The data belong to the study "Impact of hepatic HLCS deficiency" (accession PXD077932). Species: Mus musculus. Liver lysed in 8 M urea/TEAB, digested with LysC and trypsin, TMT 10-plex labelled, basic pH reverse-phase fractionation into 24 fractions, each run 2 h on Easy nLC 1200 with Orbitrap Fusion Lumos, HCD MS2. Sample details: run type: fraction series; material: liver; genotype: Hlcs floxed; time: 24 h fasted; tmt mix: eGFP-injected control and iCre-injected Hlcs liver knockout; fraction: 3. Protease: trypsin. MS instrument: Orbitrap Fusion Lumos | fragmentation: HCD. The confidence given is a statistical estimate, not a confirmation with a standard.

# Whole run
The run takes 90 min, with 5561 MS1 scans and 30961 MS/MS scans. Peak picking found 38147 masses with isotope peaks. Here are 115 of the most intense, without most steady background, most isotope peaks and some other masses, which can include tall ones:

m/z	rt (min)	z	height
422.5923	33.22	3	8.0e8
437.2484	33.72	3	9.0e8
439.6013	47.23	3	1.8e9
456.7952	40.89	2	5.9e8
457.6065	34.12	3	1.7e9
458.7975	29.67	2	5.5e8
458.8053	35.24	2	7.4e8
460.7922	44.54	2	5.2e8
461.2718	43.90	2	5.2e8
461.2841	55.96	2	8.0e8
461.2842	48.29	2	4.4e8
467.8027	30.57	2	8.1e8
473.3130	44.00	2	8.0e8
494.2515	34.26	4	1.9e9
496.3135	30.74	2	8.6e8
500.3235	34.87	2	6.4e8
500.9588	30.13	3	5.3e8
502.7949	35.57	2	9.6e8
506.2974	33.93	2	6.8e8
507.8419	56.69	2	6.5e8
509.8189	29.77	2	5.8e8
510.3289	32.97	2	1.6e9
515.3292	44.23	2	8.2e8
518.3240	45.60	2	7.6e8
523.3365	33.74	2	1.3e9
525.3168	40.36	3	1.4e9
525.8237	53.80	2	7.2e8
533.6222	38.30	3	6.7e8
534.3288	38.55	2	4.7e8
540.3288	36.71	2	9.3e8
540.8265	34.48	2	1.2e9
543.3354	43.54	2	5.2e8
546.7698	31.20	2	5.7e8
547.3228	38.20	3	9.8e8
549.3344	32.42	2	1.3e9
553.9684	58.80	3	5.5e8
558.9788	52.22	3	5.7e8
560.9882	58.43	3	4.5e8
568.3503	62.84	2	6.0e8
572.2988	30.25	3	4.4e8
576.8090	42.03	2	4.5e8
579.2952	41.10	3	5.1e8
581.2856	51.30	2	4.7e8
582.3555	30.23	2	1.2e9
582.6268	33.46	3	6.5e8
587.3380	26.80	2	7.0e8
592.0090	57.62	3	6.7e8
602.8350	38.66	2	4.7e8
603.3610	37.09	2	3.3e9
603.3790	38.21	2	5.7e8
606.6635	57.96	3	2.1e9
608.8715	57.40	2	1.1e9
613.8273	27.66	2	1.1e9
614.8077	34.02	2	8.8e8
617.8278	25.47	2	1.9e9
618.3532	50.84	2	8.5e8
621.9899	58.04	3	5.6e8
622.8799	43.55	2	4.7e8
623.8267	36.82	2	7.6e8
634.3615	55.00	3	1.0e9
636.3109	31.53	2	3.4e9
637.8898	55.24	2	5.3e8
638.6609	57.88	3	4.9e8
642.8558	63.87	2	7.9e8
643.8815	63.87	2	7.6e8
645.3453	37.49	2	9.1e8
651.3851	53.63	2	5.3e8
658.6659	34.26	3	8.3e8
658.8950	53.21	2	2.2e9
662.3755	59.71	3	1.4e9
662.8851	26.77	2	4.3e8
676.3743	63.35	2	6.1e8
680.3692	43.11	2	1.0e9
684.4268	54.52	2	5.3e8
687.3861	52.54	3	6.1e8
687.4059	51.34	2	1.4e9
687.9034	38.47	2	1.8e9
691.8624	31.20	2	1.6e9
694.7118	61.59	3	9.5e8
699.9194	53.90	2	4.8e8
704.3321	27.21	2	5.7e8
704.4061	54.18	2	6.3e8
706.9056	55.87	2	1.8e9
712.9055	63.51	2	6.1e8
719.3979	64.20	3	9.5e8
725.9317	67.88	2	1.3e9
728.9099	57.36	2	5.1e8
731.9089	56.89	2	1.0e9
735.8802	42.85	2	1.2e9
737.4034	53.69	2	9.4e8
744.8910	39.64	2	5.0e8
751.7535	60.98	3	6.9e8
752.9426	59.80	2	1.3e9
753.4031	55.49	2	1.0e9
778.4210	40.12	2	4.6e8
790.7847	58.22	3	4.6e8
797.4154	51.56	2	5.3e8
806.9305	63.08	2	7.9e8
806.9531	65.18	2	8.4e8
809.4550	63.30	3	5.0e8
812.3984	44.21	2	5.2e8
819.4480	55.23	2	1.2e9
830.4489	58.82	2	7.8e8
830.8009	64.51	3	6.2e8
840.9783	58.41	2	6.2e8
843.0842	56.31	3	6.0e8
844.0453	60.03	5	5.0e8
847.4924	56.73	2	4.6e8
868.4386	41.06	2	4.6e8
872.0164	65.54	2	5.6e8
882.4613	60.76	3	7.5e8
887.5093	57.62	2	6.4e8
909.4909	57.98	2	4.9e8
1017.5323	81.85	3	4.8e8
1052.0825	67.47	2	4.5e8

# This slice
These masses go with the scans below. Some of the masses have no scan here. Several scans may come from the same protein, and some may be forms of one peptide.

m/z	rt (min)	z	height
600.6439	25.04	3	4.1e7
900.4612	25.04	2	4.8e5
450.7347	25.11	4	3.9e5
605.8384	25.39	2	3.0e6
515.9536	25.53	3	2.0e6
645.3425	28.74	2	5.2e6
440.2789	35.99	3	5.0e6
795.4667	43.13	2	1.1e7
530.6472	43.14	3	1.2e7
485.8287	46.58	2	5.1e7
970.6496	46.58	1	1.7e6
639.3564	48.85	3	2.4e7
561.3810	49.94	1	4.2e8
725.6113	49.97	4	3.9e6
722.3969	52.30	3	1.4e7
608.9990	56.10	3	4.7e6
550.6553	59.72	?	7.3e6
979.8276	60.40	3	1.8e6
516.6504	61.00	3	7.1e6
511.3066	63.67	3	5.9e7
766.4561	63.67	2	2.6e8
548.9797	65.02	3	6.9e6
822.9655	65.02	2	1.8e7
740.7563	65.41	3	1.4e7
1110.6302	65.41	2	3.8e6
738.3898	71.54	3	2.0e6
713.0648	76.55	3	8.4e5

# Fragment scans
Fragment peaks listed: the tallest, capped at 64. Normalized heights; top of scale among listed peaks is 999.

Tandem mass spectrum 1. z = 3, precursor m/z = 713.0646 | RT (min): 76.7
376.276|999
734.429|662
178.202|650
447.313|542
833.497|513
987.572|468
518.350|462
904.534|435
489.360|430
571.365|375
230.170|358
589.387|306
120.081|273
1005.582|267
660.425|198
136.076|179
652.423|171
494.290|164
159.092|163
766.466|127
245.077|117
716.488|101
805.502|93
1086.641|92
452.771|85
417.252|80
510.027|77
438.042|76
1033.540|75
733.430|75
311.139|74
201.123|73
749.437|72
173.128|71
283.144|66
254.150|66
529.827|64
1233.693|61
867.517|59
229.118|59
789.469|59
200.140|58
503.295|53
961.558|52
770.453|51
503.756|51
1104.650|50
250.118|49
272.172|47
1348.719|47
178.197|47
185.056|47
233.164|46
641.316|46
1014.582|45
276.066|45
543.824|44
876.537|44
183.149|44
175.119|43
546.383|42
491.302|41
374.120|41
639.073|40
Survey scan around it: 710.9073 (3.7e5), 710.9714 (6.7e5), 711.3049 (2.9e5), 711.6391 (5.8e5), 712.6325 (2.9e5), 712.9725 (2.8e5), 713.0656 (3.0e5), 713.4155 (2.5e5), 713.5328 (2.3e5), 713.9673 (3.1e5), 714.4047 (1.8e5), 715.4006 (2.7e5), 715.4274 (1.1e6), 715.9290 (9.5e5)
Proposed peptide: (+229.16)-LLDYVATVEDEAAAAK(+229.16) (very high)
Source protein: Dual E2 ubiquitin-conjugating enzyme/E3 ubiquitin-protein ligase BIRC6 (Birc6, O88738)
Fragment ions:
136.076 Y immonium
173.128 internal TV-28
201.123 internal TV
229.118 internal LD
230.170 cleaved tag
245.077 internal ED
374.120 internal EDE
376.276 y1
447.313 y2
518.350 y3
571.365 b3
589.387 y4
660.425 y5
734.429 b4
789.469 y6
805.502 a5
833.497 b5
876.537 a6
904.534 b6
987.572 b7-18
1005.582 b7
1033.540 y8
1086.641 b8-18
1104.650 b8
1233.693 b9
1348.719 b10

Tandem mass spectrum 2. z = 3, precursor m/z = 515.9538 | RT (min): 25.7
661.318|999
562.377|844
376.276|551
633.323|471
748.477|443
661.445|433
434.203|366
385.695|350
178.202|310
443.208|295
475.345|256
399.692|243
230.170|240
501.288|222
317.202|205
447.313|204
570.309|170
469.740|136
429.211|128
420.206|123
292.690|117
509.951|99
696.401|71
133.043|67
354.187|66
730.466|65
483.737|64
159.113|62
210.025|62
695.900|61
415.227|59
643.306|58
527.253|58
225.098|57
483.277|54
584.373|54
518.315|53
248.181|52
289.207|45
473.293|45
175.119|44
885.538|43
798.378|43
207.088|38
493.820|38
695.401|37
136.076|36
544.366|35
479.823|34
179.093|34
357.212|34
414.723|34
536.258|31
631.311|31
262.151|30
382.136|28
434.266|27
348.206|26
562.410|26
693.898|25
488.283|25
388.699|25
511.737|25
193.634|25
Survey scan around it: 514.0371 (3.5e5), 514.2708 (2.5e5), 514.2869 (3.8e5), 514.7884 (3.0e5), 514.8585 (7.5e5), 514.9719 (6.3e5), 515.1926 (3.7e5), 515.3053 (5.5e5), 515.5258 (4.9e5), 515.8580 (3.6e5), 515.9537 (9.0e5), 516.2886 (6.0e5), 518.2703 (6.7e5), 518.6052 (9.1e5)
Proposed peptide: (+229.16)-SPSC(+57.02)HSVSVK(+229.16) (very high)
Source protein: Protein mono-ADP-ribosyltransferase PARP4 (Parp4, E9PYK3)
Fragment ions:
133.043 C(cam) immonium
207.088 internal HS-18
225.098 internal HS
230.170 cleaved tag
289.207 a1
317.202 b1
376.276 y1
399.692 b5^2
434.203 b6-18^2
434.266 y6-18^2
443.208 b6^2
473.293 a3
475.345 y2
483.277 b3-18
483.737 b7-18^2
501.288 b3
509.951 precursor-18^3
527.253 b8-18^2
536.258 b8^2
544.366 y3-18
562.377 y3
633.323 a4
643.306 b4-18
661.318 b4
661.445 y4
730.466 y5-18
748.477 y5
798.378 b5
885.538 y6

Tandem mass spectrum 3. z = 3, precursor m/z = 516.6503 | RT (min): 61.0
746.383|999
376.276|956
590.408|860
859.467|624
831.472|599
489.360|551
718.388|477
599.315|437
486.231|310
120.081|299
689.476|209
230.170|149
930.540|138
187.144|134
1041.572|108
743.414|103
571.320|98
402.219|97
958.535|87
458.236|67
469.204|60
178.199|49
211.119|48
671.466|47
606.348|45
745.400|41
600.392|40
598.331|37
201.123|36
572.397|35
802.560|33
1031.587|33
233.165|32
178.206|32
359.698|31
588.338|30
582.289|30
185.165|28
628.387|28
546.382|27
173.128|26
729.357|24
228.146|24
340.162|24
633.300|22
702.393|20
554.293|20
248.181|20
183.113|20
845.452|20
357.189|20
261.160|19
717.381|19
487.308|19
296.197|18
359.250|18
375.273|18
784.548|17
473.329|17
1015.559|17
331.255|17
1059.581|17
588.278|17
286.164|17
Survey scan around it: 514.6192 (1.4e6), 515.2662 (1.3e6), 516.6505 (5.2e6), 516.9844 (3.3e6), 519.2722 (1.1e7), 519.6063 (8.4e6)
Proposed peptide: AREEIFLVTLK(+229.16) (very high)
Source protein: Zinc-alpha-2-glycoprotein (Azgp1, Q64726)
Fragment ions:
120.081 F immonium
173.128 internal VT-28
183.113 internal VT-18
201.123 internal VT
211.119 b2-17
228.146 b2
230.170 cleaved tag
233.165 internal IF-28
261.160 internal IF
340.162 b3-17
357.189 b3
359.250 y1-17
376.276 y1
458.236 a4
469.204 b4-17
486.231 b4
489.360 y2
571.320 a5
572.397 y3-18
582.289 b5-17
590.408 y3
599.315 b5
671.466 y4-18
689.476 y4
718.388 a6
729.357 b6-17
746.383 b6
784.548 y5-18
802.560 y5
831.472 a7
859.467 b7
930.540 a8
958.535 b8
1031.587 a9
1041.572 b9-18
1059.581 b9

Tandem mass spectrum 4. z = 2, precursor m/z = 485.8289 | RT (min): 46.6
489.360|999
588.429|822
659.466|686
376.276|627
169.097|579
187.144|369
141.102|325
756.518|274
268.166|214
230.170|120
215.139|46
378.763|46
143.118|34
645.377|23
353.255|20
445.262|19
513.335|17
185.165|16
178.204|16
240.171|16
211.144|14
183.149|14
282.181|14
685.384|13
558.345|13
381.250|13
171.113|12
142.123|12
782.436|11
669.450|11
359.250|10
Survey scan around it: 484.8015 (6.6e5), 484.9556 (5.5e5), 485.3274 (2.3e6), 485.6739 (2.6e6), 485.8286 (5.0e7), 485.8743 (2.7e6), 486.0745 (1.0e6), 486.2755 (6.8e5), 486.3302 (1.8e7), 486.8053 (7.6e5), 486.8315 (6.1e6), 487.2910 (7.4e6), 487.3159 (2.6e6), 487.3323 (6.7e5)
Proposed peptide: TLPAVLK(+229.16) (very high)
Source protein: Pyrethroid hydrolase Ces2a (Ces2a, Q8QZR3) (or a close relative)
Fragment ions:
141.102 internal PA-28
143.118 internal AV-28
169.097 internal PA
171.113 internal AV
183.149 internal LP-28
187.144 a2
211.144 internal LP
215.139 b2
230.170 cleaved tag
268.166 internal PAV
282.181 internal LPA
359.250 y1-17
376.276 y1
378.763 y5^2
381.250 internal LPAV
489.360 y2
588.429 y3
659.466 y4
756.518 y5

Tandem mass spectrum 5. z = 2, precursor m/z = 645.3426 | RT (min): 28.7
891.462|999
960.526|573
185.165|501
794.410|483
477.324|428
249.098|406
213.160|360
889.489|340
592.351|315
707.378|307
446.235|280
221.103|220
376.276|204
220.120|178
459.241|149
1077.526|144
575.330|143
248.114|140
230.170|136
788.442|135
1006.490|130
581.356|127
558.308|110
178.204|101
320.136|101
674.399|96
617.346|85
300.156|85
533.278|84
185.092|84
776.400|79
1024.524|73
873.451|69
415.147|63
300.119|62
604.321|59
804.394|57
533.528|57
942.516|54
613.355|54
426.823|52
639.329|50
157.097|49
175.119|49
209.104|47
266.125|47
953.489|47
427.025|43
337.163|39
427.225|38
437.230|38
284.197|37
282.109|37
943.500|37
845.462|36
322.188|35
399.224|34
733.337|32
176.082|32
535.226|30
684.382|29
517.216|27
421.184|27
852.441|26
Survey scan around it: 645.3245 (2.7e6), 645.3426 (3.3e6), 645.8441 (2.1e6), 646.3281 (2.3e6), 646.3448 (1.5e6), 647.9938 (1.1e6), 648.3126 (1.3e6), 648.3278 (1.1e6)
Proposed peptide: VLADPSDDTK(+229.16) (very high)
Source protein: Plectin (Plec, Q9QXS1)
Fragment ions:
157.097 internal PS-28
185.092 internal PS
185.165 a2
213.160 b2
230.170 cleaved tag
282.109 internal DPS-18
284.197 b3
300.119 internal DPS
300.156 internal LAD
376.276 y1
399.224 b4
415.147 internal DPSD
437.230 y6-18^2
446.235 y6^2
477.324 y2
575.330 y3-17
592.351 y3
707.378 y4
776.400 y5-18
794.410 y5
873.451 y6-18
891.462 y6
1006.490 y7
1077.526 y8

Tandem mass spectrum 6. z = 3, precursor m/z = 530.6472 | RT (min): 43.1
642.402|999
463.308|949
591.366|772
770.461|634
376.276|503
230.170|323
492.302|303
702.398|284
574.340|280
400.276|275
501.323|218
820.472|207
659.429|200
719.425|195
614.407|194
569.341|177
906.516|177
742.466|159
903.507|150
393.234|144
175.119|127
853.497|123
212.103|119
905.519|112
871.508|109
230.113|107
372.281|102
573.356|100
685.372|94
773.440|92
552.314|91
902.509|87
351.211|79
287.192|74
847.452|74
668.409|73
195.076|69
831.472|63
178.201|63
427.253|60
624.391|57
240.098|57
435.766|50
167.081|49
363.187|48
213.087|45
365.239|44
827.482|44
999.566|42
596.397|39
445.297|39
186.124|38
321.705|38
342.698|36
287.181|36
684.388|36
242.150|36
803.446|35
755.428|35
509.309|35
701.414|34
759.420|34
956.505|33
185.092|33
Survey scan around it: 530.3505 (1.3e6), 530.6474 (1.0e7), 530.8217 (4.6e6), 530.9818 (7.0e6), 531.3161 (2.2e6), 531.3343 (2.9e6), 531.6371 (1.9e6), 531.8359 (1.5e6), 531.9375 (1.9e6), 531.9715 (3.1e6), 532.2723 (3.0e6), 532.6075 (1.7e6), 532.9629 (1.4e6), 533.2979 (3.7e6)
Proposed peptide: (+229.16)-GLELQTQQSK(+229.16) (very high)
Source protein: Presequence protease, mitochondrial (Pitrm1, Q8K411)
Fragment ions:
212.103 internal QT-18
230.113 internal QT
230.170 cleaved tag
242.150 internal LQ
287.181 y3-18^2
287.192 b1
351.211 y4-18^2
372.281 a2
376.276 y1
400.276 b2
445.297 y2-18
463.308 y2
501.323 a3
573.356 y3-18
574.340 y3-17
591.366 y3
614.407 a4
624.391 b4-18
642.402 b4
701.414 y4-18
702.398 y4-17
719.425 y4
742.466 a5
770.461 b5
803.446 y5-17
820.472 y5
853.497 b6-18
871.508 b6
999.566 b7

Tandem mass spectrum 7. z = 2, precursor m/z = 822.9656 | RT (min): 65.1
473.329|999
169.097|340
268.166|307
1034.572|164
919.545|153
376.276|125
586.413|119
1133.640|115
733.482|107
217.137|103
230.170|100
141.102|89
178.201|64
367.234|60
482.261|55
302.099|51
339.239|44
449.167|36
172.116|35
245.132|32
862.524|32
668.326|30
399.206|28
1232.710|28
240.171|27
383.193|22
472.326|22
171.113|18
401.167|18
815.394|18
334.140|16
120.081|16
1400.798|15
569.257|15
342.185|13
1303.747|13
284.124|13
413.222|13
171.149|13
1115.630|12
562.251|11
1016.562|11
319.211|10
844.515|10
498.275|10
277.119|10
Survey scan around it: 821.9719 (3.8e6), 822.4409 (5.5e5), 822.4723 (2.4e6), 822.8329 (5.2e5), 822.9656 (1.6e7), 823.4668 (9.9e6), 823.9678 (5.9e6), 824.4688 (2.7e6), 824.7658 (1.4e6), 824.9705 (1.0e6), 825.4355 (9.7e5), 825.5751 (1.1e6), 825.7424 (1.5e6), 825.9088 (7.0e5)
Proposed peptide: MIPAVVDGEFLPK(+229.16) (very high)
Source protein: Pyrethroid hydrolase Ces2a (Ces2a, Q8QZR3)
Fragment ions:
120.081 F immonium
141.102 internal PA-28
169.097 internal PA
171.113 internal AV
217.137 a2
230.170 cleaved tag
245.132 b2
268.166 internal PAV
277.119 internal EF
302.099 internal DGE
334.140 internal GEF
342.185 b3
367.234 internal PAVV
376.276 y1
401.167 internal VDGE
413.222 b4
449.167 internal DGEF
473.329 y2
482.261 internal PAVVD
586.413 y3
733.482 y4
844.515 y5-18
862.524 y5
919.545 y6
1016.562 y7-18
1034.572 y7
1115.630 y8-18
1133.640 y8
1232.710 y9
1303.747 y10
1400.798 y11

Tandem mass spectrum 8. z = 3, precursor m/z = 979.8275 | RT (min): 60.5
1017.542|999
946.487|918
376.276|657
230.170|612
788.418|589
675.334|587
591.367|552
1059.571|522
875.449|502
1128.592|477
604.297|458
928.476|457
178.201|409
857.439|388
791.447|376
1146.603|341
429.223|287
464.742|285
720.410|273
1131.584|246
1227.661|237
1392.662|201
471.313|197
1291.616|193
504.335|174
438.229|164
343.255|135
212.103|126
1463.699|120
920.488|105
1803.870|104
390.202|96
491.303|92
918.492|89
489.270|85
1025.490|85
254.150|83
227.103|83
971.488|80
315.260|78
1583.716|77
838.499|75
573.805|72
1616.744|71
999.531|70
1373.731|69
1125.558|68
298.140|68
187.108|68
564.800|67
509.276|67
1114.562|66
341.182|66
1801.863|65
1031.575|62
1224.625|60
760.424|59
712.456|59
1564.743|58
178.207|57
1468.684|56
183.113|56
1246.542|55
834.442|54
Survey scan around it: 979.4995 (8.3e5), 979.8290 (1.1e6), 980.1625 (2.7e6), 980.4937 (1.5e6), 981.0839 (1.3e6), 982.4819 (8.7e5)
Proposed peptide: (+229.16)-C(+57.02)VDALSAISVQTATC(+57.02)NPEAESQK(+229.16) (very high)
Source protein: Macrophage mannose receptor 1 (Mrc1, Q61830)
Fragment ions:
187.108 internal SV
212.103 internal NP
227.103 internal PE
230.170 cleaved tag
298.140 internal PEA
376.276 y1
390.202 b1
489.270 b2
504.335 y2
509.276 y7^2
591.367 y3
604.297 b3
675.334 b4
720.410 y4
760.424 a5
788.418 b5
791.447 y5
857.439 b6-18
875.449 b6
918.492 a7
920.488 y6
928.476 b7-18
946.487 b7
999.531 y7-18
1017.542 y7
1031.575 a8
1059.571 b8
1114.562 y8-17
1128.592 b9-18
1131.584 y8
1146.603 b9
1227.661 b10-18
1291.616 y9
1373.731 b11
1392.662 y10
1463.699 y11
1564.743 y12

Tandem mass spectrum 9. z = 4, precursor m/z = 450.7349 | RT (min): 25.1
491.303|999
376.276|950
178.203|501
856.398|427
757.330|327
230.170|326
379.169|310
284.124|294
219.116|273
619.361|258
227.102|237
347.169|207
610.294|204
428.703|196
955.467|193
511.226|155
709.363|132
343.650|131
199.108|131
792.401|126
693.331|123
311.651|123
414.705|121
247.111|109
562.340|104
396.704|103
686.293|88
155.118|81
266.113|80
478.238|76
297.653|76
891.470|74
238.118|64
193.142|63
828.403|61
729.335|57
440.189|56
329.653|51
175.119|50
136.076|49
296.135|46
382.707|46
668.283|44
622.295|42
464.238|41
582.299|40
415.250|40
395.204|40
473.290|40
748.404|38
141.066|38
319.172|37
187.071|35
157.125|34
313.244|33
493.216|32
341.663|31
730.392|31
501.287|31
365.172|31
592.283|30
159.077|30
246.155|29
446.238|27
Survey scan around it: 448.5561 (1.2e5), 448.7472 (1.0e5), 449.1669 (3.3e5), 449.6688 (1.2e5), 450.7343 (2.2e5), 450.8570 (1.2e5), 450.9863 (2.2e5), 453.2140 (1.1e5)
Proposed peptide: M(+15.99)VSQSHAVVPEGADK(+229.16) (very high)
Source protein: Macrophage mannose receptor 1 (Mrc1, Q61830)
Fragment ions:
159.077 internal EG-28
187.071 internal EG
199.108 internal PE-28
219.116 a2
227.102 internal PE
230.170 cleaved tag
246.155 y2^2
247.111 b2
266.113 internal PEG-18
284.124 internal PEG
296.135 internal SHA
343.650 b6^2
376.276 y1
379.169 b7^2
395.204 internal SHAV
428.703 b8^2
440.189 internal SQSH
473.290 y2-18
478.238 b9^2
491.303 y2
562.340 y3
619.361 y4
622.295 b6-64
668.283 b6-18
686.293 b6
693.331 b7-64
729.335 a7
730.392 y5-18
748.404 y5
757.330 b7
792.401 b8-64
828.403 a8
856.398 b8
891.470 b9-64
955.467 b9

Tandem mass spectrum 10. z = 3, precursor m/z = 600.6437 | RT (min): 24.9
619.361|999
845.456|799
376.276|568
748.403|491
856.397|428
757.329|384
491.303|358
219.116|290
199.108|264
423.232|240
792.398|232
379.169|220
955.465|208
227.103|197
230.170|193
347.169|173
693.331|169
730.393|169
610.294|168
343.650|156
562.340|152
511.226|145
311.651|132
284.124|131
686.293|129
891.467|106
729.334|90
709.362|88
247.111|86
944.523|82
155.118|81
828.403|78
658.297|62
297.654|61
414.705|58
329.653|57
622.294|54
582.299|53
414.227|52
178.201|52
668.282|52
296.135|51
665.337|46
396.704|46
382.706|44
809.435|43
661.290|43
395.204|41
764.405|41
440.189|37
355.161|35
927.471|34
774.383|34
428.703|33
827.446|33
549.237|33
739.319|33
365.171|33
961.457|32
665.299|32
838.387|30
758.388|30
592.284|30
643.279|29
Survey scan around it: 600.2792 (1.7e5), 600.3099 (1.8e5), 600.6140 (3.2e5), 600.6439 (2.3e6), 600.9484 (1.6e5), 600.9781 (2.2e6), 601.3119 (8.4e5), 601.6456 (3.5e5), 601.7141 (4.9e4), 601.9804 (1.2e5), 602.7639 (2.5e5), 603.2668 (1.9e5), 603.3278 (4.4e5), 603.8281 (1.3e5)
The same neutral mass as scan 9, at another charge and at about the same time. Recurring here: scan 9's b8, b8^2, b9, y1, y2, y3, y4 and y5.
Proposed peptide: M(+15.99)VSQSHAVVPEGADK(+229.16) (very high)
Source protein: Macrophage mannose receptor 1 (Mrc1, Q61830)
Fragment ions:
199.108 internal PE-28
219.116 a2
227.103 internal PE
230.170 cleaved tag
247.111 b2
284.124 internal PEG
296.135 internal SHA
343.650 b6^2
355.161 internal PEGA
376.276 y1
379.169 b7^2
395.204 internal SHAV
414.227 y6-18^2
423.232 y6^2
428.703 b8^2
440.189 internal SQSH
491.303 y2
549.237 b5
562.340 y3
619.361 y4
622.294 b6-64
658.297 a6
668.282 b6-18
686.293 b6
693.331 b7-64
729.334 a7
730.393 y5-18
739.319 b7-18
748.403 y5
757.329 b7
792.398 b8-64
827.446 y6-18
828.403 a8
838.387 b8-18
845.456 y6
856.397 b8
891.467 b9-64
927.471 a9
944.523 y7
955.465 b9

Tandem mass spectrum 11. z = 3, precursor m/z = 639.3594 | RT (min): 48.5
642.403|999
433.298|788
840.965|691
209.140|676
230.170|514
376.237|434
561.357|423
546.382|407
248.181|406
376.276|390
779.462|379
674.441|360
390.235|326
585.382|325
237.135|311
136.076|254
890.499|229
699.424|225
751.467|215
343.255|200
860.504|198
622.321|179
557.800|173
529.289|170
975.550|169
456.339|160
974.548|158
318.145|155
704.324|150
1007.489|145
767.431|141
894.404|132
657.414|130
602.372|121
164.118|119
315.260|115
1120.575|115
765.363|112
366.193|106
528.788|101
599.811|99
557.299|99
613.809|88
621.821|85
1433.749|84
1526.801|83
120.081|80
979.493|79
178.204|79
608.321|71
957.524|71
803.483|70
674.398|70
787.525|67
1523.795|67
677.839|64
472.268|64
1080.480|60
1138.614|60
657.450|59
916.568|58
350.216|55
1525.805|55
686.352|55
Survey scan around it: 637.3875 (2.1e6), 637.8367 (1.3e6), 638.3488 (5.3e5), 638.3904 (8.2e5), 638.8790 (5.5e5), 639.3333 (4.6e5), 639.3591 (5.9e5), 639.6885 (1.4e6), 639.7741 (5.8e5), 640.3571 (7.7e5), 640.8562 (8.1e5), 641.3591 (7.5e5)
Proposed peptide: (+229.16)-IIEGHYNGEQLGK(+229.16) (very high)
Source protein: Glycerol-3-phosphate acyltransferase 1, mitochondrial (Gpam, Q61586)
Fragment ions:
136.076 Y immonium
230.170 cleaved tag
315.260 a1
343.255 b1
376.276 y1
390.235 b5^2
433.298 y2
456.339 b2
528.788 b7^2
546.382 y3
557.299 b8^2
585.382 b3
621.821 b9^2
642.403 b4
657.414 y4-17
674.441 y4
751.467 a5
779.462 b5
803.483 y5
860.504 y6
957.524 y7-17
974.548 y7
975.550 y7 isotope

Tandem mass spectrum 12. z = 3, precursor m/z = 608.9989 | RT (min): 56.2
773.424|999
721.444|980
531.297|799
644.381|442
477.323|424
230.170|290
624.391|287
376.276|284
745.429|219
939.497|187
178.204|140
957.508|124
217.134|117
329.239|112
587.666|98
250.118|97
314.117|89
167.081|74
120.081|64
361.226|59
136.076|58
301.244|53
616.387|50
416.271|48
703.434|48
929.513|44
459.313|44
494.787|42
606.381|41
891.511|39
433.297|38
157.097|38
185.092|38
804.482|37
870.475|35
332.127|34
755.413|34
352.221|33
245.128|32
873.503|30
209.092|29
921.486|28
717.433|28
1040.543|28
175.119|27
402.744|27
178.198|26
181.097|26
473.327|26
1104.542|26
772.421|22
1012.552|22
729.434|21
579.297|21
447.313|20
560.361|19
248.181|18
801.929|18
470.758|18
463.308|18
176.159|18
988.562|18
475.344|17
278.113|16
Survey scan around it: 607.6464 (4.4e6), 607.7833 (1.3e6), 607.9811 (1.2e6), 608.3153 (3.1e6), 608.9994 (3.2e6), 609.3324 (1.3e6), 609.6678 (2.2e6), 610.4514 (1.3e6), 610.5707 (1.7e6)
Proposed peptide: (+229.16)-VSDIEPSM(+15.99)PFTK(+229.16) (very high)
Source protein: Presequence protease, mitochondrial (Pitrm1, Q8K411)
Fragment ions:
120.081 F immonium
157.097 internal PS-28
167.081 internal PS-18
185.092 internal PS
217.134 internal PF-28
230.170 cleaved tag
245.128 internal PF
301.244 a1
314.117 internal PSM(+15.99)-18
329.239 b1
332.127 internal PSM(+15.99)
352.221 y4-18^2
361.226 y4^2
376.276 y1
416.271 b2
459.313 y2-18
477.323 y2
531.297 b3
587.666 precursor-64^3
606.381 y3-18
616.387 a4
624.391 y3
644.381 b4
703.434 y4-18
721.444 y4
745.429 a5
755.413 b5-18
773.424 b5
804.482 y5-64
870.475 b6
891.511 y6-64
929.513 a7
939.497 b7-18
957.508 b7
988.562 y7-64
1040.543 b8-64
1104.542 b8

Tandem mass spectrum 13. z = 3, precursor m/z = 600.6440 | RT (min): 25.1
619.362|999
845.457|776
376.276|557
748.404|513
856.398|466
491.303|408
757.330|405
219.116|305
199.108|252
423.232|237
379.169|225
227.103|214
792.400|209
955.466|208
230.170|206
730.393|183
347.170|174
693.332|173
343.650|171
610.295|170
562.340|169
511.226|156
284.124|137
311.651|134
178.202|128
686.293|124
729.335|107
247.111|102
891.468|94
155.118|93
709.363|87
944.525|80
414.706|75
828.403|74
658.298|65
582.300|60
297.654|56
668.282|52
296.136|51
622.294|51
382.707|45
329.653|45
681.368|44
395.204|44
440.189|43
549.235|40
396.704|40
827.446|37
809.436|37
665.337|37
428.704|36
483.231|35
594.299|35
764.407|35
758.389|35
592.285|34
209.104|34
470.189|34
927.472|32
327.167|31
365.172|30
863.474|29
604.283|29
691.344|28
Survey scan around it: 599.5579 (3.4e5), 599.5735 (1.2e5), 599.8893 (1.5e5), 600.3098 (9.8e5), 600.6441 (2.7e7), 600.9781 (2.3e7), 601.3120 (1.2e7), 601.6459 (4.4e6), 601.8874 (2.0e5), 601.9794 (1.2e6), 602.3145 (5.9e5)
Same neutral mass as scan 9, in a different charge state and at about the same time. Recurring here: that scan's b8, b8^2, b9, y1, y2, y3, y4 and y5.
Proposed peptide: M(+15.99)VSQSHAVVPEGADK(+229.16) (very high)
Source protein: Macrophage mannose receptor 1 (Mrc1, Q61830)
Fragment ions:
199.108 internal PE-28
209.104 internal HA
219.116 a2
227.103 internal PE
230.170 cleaved tag
247.111 b2
284.124 internal PEG
296.136 internal SHA
343.650 b6^2
376.276 y1
379.169 b7^2
395.204 internal SHAV
423.232 y6^2
428.704 b8^2
440.189 internal SQSH
470.189 internal PEGAD
491.303 y2
549.235 b5
562.340 y3
619.362 y4
622.294 b6-64
658.298 a6
668.282 b6-18
686.293 b6
693.332 b7-64
729.335 a7
730.393 y5-18
748.404 y5
757.330 b7
792.400 b8-64
827.446 y6-18
828.403 a8
845.457 y6
856.398 b8
891.468 b9-64
927.472 a9
944.525 y7
955.466 b9

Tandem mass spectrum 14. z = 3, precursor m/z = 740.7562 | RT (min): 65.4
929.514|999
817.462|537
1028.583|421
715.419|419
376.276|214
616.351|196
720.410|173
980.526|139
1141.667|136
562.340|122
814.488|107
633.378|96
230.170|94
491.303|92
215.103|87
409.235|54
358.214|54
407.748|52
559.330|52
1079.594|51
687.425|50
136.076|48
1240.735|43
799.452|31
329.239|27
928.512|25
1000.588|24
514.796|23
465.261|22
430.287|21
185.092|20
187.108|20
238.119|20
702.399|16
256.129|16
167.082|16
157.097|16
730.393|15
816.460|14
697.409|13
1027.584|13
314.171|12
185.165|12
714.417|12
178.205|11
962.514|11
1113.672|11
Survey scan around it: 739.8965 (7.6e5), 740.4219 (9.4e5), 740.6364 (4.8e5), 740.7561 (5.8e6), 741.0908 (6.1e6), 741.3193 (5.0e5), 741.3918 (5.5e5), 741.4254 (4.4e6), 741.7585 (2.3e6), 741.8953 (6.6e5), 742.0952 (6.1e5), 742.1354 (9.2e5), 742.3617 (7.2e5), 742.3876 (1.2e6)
Proposed peptide: (+229.16)-VTEGVVDVIVYPSAADK(+229.16) (very high)
Source protein: APOBEC1 complementation factor (A1cf, Q5YD48)
Fragment ions:
136.076 Y immonium
157.097 internal GV
167.082 internal PS-18
185.092 internal PS
187.108 internal VD-28
215.103 internal VD
230.170 cleaved tag
238.119 internal PSA-18
256.129 internal PSA
314.171 internal VVD
329.239 b1
376.276 y1
409.235 y6^2
430.287 b2
491.303 y2
559.330 b3
562.340 y3
616.351 b4
633.378 y4
687.425 a5
697.409 b5-18
702.399 y5-18
715.419 b5
720.410 y5
799.452 y6-18
814.488 b6
817.462 y6
929.514 b7
962.514 y7-18
980.526 y7
1000.588 a8
1028.583 b8
1079.594 y8
1113.672 a9
1141.667 b9
1240.735 b10

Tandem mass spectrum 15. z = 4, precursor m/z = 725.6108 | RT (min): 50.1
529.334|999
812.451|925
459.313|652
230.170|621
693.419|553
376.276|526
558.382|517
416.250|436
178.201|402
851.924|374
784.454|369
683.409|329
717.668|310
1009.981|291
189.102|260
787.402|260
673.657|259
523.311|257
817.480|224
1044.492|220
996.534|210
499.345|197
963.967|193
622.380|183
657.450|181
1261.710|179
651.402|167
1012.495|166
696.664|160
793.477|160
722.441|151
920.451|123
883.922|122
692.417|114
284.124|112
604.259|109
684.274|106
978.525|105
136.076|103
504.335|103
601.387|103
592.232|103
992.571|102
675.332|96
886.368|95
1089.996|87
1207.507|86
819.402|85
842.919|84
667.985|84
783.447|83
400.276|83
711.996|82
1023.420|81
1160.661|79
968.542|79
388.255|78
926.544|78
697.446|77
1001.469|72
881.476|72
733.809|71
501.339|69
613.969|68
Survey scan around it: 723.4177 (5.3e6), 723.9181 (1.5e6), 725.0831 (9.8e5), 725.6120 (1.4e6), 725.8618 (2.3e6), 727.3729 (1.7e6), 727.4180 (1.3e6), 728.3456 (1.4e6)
Proposed peptide: (+229.16)-WLPGEPSHENNRQEDC(+57.02)VVM(+15.99)K(+229.16) (very high)
Source protein: Macrophage mannose receptor 1 (Mrc1, Q61830)
Fragment ions:
230.170 cleaved tag
284.124 internal PGE
376.276 y1
388.255 a1
416.250 b1
459.313 y2-64
501.339 a2
523.311 y2
529.334 b2
558.382 y3-64
622.380 y3
657.450 y4-64
673.657 b15^3
683.409 b4
696.664 y15^3
784.454 a5
787.402 y11-64^2
812.451 b5
817.480 y5-64
819.402 y11^2
851.924 y12-64^2
881.476 y5
883.922 y12^2
968.542 a7
978.525 b7-18
996.534 b7
1001.469 b15-17^2
1009.981 b15^2
1012.495 y15-64^2
1044.492 y15^2
1089.996 b16^2

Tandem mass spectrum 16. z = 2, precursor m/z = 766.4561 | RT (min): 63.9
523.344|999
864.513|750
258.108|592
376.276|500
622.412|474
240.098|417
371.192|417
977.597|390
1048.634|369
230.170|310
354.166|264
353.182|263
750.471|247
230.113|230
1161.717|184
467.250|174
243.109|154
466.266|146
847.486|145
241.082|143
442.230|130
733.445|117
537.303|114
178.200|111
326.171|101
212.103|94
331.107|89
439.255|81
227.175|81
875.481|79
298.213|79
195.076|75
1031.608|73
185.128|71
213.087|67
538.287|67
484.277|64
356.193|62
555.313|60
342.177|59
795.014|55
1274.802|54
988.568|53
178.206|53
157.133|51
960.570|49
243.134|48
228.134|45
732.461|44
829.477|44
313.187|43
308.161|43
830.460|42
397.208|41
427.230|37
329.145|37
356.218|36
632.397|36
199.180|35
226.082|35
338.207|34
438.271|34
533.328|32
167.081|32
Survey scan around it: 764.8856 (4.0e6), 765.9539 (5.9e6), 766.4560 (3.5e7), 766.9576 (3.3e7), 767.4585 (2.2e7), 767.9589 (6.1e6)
Proposed peptide: QEILAINQVFK(+229.16) (very high)
Source protein: Pyrethroid hydrolase Ces2a (Ces2a, Q8QZR3)
Fragment ions:
157.133 internal LA-28
185.128 internal LA
199.180 internal IL-28
227.175 internal IL
228.134 internal IN
230.113 a2
230.170 cleaved tag
240.098 b2-18
241.082 b2-17
243.109 internal NQ
243.134 internal EI
258.108 b2
298.213 internal ILA
338.207 internal EIL-18
342.177 internal NQV
353.182 b3-18
354.166 b3-17
356.193 internal INQ
356.218 internal EIL
371.192 b3
376.276 y1
427.230 internal AINQ
466.266 b4-18
467.250 b4-17
484.277 b4
523.344 y2
537.303 b5-18
538.287 b5-17
555.313 b5
622.412 y3
732.461 y4-18
733.445 y4-17
750.471 y4
847.486 y5-17
864.513 y5
960.570 y6-17
977.597 y6
1031.608 y7-17
1048.634 y7
1161.717 y8
1274.802 y9

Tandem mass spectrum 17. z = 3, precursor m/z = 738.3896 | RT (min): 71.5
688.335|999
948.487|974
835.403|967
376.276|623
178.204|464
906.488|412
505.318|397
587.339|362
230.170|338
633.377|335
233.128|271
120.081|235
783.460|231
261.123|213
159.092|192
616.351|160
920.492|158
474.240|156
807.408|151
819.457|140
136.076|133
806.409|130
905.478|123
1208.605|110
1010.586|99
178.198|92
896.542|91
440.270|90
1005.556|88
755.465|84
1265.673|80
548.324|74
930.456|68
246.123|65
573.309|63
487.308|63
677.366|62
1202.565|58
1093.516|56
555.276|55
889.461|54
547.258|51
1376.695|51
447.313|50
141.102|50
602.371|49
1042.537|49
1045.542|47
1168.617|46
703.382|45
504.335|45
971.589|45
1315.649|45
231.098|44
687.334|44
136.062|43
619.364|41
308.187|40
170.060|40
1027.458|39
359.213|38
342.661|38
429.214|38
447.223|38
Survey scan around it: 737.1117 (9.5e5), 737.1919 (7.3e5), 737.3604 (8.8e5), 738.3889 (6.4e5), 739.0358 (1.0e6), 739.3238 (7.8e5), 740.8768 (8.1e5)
Proposed peptide: (+229.16)-EDVDFLPYVSWQEK(+229.16) (very high)
Source protein: Protein mono-ADP-ribosyltransferase PARP4 (Parp4, E9PYK3)
Fragment ions:
120.081 F immonium
136.076 Y immonium
159.092 W immonium
230.170 cleaved tag
233.128 internal PY-28
261.123 internal PY
308.187 y3-18^2
359.213 b1
376.276 y1
447.223 internal PYVS
474.240 b2
487.308 y2-18
505.318 y2
573.309 b3
616.351 y3-17
633.377 y3
688.335 b4
807.408 a5
819.457 y4
835.403 b5
889.461 y5-17
906.488 y5
920.492 a6
948.487 b6
1005.556 y6
1045.542 b7
1168.617 y7
1208.605 b8
1265.673 y8
1376.695 b10-18

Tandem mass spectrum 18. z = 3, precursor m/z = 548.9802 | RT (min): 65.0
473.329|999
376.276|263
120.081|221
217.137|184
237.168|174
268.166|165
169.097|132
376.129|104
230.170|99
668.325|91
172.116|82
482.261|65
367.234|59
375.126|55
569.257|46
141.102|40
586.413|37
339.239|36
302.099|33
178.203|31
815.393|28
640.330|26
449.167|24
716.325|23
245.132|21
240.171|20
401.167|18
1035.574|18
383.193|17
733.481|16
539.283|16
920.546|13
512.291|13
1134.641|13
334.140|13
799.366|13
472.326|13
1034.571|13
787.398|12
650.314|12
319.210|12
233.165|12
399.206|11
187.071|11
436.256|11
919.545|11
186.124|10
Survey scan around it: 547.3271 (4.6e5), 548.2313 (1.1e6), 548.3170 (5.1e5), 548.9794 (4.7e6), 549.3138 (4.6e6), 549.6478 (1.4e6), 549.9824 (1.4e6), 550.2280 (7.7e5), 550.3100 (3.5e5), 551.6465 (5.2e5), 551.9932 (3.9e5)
The same neutral mass as scan 7, at another charge and at about the same time. The peaks in common include scan 7's b2, y1, y2, y3, y4, y6 and y7.
Proposed peptide: MIPAVVDGEFLPK(+229.16) (very high)
Source protein: Pyrethroid hydrolase Ces2a (Ces2a, Q8QZR3)
Fragment ions:
120.081 F immonium
141.102 internal PA-28
169.097 internal PA
187.071 internal GE
217.137 a2
230.170 cleaved tag
237.168 y2^2
245.132 b2
268.166 internal PAV
302.099 internal DGE
334.140 internal GEF
367.234 internal PAVV
376.276 y1
401.167 internal VDGE
449.167 internal DGEF
473.329 y2
482.261 internal PAVVD
512.291 b5
539.283 internal PAVVDG
586.413 y3
733.481 y4
919.545 y6
1034.571 y7

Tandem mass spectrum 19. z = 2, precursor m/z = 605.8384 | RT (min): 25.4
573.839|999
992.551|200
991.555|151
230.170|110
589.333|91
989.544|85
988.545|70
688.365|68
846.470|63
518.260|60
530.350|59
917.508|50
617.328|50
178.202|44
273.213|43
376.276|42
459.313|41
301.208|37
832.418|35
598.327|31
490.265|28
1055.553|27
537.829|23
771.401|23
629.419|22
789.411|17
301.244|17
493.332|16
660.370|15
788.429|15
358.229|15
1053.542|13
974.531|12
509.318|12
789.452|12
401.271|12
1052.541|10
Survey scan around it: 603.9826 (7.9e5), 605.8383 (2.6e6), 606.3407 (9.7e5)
Proposed peptide: (+229.16)-AGC(+57.02)VAM(+15.99)K(+229.16) (high)
Source protein: Macrophage mannose receptor 1 (Mrc1, Q61830)
Fragment ions:
230.170 cleaved tag
273.213 a1
301.208 b1
358.229 b2
376.276 y1
459.313 y2-64
490.265 a3
518.260 b3
530.350 y3-64
573.839 precursor-64^2
589.333 a4
617.328 b4
629.419 y4-64
660.370 a5
688.365 b5
771.401 b6-64
789.452 y5-64
846.470 y6-64

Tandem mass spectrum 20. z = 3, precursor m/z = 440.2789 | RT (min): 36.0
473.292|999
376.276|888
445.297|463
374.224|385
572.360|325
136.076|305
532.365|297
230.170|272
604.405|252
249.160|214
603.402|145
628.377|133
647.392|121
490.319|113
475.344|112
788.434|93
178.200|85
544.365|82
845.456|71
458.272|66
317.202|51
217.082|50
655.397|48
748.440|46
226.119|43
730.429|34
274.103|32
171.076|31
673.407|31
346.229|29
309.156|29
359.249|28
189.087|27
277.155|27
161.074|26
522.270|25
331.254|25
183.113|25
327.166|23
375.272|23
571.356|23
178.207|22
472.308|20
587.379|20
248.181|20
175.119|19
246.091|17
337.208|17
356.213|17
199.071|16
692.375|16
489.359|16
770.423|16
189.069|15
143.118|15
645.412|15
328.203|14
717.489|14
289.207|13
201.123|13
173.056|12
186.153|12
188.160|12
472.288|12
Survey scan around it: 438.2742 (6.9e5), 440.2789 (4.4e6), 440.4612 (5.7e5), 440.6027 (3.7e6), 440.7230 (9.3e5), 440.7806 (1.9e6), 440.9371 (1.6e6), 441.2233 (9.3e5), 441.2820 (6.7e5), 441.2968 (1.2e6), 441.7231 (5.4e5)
Proposed peptide: SK(+229.16)RENVK(+229.16) (high)
Source protein: Dual E2 ubiquitin-conjugating enzyme/E3 ubiquitin-protein ligase BIRC6 (Birc6, O88738)
Fragment ions:
230.170 cleaved tag
359.249 y1-17
376.276 y1
445.297 b2
475.344 y2
572.360 y3-17

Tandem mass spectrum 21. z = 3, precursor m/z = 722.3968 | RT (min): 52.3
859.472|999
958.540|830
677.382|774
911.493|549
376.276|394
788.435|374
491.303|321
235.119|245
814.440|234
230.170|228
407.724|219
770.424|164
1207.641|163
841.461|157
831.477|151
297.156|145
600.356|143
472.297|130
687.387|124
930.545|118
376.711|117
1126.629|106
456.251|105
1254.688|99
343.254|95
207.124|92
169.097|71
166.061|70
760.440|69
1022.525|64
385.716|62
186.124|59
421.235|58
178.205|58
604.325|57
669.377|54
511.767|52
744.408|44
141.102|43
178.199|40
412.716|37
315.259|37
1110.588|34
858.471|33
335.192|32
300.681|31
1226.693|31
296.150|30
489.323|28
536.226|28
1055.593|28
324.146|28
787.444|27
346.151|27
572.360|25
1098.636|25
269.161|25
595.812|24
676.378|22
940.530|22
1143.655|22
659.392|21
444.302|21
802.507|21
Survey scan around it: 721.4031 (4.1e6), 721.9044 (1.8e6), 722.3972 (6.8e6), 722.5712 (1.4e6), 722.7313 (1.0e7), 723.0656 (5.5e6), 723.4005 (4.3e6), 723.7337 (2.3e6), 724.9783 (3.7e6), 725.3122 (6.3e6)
Proposed peptide: (+229.16)-LEQSTAVPAQPHWDK(+229.16) (very high)
Source protein: Presequence protease, mitochondrial (Pitrm1, Q8K411)
Fragment ions:
141.102 internal PA-28
169.097 internal PA
207.124 internal PH-28
230.170 cleaved tag
235.119 internal PH
296.150 internal HW-28
297.156 internal PAQ
315.259 a1
324.146 internal HW
343.254 b1
376.276 y1
407.724 y4^2
444.302 a2
456.251 y5^2
472.297 b2
491.303 y2
511.767 y6-17^2
536.226 internal PHWD
572.360 a3
595.812 y8-17^2
600.356 b3
604.325 y8^2
659.392 a4
669.377 b4-18
677.382 y3
687.387 b4
760.440 a5
770.424 b5-18
788.435 b5
814.440 y4
831.477 a6
841.461 b6-18
859.472 b6
911.493 y5
930.545 a7
940.530 b7-18
958.540 b7
1022.525 y6-17
1055.593 b8
1098.636 a9
1110.588 y7
1126.629 b9
1207.641 y8
1226.693 a10
1254.688 b10

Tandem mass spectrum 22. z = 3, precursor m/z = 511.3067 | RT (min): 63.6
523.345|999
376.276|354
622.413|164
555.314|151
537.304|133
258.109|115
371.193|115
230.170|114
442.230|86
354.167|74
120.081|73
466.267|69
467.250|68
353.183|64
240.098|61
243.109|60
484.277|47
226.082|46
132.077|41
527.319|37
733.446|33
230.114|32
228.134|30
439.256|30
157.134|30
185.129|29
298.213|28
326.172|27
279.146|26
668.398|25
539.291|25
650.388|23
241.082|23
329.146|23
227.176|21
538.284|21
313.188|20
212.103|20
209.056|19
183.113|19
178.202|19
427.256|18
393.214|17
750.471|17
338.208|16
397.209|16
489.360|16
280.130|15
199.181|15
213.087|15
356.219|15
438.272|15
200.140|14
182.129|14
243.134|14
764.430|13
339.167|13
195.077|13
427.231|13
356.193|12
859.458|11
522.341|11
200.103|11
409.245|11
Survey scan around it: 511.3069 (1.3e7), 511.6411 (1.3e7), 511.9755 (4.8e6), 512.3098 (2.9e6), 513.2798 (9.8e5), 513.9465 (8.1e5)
The same neutral mass as scan 16, in a different charge state and at about the same time. Shared peaks include scan 16's b2, b3, b4, b5, y1, y2, y3 and y4.
Proposed peptide: QEILAINQVFK(+229.16) (very high)
Source protein: Pyrethroid hydrolase Ces2a (Ces2a, Q8QZR3)
Fragment ions:
120.081 F immonium
157.134 internal LA-28
185.129 internal LA
199.181 internal IL-28
200.140 internal IN-28
227.176 internal IL
228.134 internal IN
230.114 a2
230.170 cleaved tag
240.098 b2-18
241.082 b2-17
243.109 internal NQ
243.134 internal EI
258.109 b2
298.213 internal ILA
338.208 internal EIL-18
353.183 b3-18
354.167 b3-17
356.193 internal INQ
356.219 internal EIL
371.193 b3
376.276 y1
427.231 internal AINQ
427.256 internal EILA
466.267 b4-18
467.250 b4-17
484.277 b4
523.345 y2
527.319 a5
537.304 b5-18
538.284 b5-17
555.314 b5
622.413 y3
650.388 b6-18
668.398 b6
733.446 y4-17
750.471 y4
764.430 b7-18

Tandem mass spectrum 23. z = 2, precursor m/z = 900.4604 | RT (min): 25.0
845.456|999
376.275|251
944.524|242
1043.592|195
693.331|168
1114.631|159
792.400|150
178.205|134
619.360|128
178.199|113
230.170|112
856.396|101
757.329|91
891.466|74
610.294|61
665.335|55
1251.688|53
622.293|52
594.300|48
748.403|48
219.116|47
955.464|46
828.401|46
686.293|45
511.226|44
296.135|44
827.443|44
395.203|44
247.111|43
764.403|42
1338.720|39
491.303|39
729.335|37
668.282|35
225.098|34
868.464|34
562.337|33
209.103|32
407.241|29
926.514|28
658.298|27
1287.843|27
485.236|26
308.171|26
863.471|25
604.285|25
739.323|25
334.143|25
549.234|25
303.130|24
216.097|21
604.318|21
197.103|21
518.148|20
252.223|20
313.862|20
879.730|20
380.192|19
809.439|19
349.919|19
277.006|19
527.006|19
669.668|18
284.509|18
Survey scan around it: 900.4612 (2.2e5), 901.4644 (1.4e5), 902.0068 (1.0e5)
Same neutral mass as scan 10, in a different charge state and at about the same time. Recurring here: that scan's b9, y1, y2, y3, y4, y5, y6 and y7.
Proposed peptide: M(+15.99)VSQSHAVVPEGADK(+229.16) (very high)
Source protein: Macrophage mannose receptor 1 (Mrc1, Q61830)
Fragment ions:
197.103 internal SH-28
209.103 internal HA
216.097 internal SQ
219.116 a2
225.098 internal SH
230.170 cleaved tag
247.111 b2
296.135 internal SHA
303.130 internal SQS
308.171 internal HAV
334.143 b3
376.275 y1
395.203 internal SHAV
407.241 internal HAVV
485.236 b5-64
491.303 y2
549.234 b5
562.337 y3
619.360 y4
622.293 b6-64
658.298 a6
668.282 b6-18
686.293 b6
693.331 b7-64
729.335 a7
739.323 b7-18
748.403 y5
757.329 b7
792.400 b8-64
827.443 y6-18
828.401 a8
845.456 y6
856.396 b8
868.464 precursor-64^2
891.466 b9-64
926.514 y7-18
944.524 y7
955.464 b9
1043.592 y8
1114.631 y9
1251.688 y10
1338.720 y11

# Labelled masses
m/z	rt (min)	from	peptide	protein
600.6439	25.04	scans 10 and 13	M(+15.99)VSQSHAVVPEGADK(+229.16)	Mrc1
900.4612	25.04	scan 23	M(+15.99)VSQSHAVVPEGADK(+229.16)	Mrc1
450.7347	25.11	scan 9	M(+15.99)VSQSHAVVPEGADK(+229.16)	Mrc1
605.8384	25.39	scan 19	(+229.16)-AGC(+57.02)VAM(+15.99)K(+229.16)	Mrc1
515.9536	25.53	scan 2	(+229.16)-SPSC(+57.02)HSVSVK(+229.16)	Parp4
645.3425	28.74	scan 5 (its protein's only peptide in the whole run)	VLADPSDDTK(+229.16)	Plec (rests on one peptide)
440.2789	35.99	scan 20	SK(+229.16)RENVK(+229.16)	Birc6
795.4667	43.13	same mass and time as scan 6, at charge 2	(+229.16)-GLELQTQQSK(+229.16)	Pitrm1
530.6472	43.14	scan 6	(+229.16)-GLELQTQQSK(+229.16)	Pitrm1
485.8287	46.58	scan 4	TLPAVLK(+229.16)	Ces2a (or a close relative)
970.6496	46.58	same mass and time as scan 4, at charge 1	TLPAVLK(+229.16)	Ces2a (or a close relative)
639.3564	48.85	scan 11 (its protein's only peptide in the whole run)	(+229.16)-IIEGHYNGEQLGK(+229.16)	Gpam (rests on one peptide)
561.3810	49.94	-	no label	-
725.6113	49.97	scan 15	(+229.16)-WLPGEPSHENNRQEDC(+57.02)VVM(+15.99)K(+229.16)	Mrc1
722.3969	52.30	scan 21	(+229.16)-LEQSTAVPAQPHWDK(+229.16)	Pitrm1
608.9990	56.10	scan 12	(+229.16)-VSDIEPSM(+15.99)PFTK(+229.16)	Pitrm1
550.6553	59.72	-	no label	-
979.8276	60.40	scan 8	(+229.16)-C(+57.02)VDALSAISVQTATC(+57.02)NPEAESQK(+229.16)	Mrc1
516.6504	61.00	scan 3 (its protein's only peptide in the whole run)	AREEIFLVTLK(+229.16)	Azgp1 (rests on one peptide)
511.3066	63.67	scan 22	QEILAINQVFK(+229.16)	Ces2a
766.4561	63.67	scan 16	QEILAINQVFK(+229.16)	Ces2a
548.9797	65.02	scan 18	MIPAVVDGEFLPK(+229.16)	Ces2a
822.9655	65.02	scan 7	MIPAVVDGEFLPK(+229.16)	Ces2a
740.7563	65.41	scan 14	(+229.16)-VTEGVVDVIVYPSAADK(+229.16)	A1cf
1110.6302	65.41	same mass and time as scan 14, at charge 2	(+229.16)-VTEGVVDVIVYPSAADK(+229.16)	A1cf
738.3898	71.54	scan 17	(+229.16)-EDVDFLPYVSWQEK(+229.16)	Parp4
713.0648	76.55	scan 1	(+229.16)-LLDYVATVEDEAAAAK(+229.16)	Birc6

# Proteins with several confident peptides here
- Scans 1 and 20: 2 peptides of Dual E2 ubiquitin-conjugating enzyme/E3 ubiquitin-protein ligase BIRC6 (Birc6, O88738). These scans cover residues 2192-2207 and 4478-4484 of its 4882 residues.
- Scans 2 and 17: 2 peptides of Protein mono-ADP-ribosyltransferase PARP4 (Parp4, E9PYK3). These scans cover residues 1041-1050 and 1194-1207 of its 1969 residues.
- Scans 4, 7, 16, 18 and 22: 3 peptides of Pyrethroid hydrolase Ces2a (Ces2a, Q8QZR3). These scans cover residues 297-320 and 366-372 of its 558 residues. 1 of the peptides could also come from a close relative.
- Scans 6, 12 and 21: 3 peptides of Presequence protease, mitochondrial (Pitrm1, Q8K411). These scans cover residues 291-305, 541-550 and 562-573 of its 1036 residues.
- Scans 8, 9, 10, 13, 15, 19 and 23: 4 peptides of Macrophage mannose receptor 1 (Mrc1, Q61830). These scans cover residues 35-57, 448-467, 488-502 and 598-604 of its 1456 residues.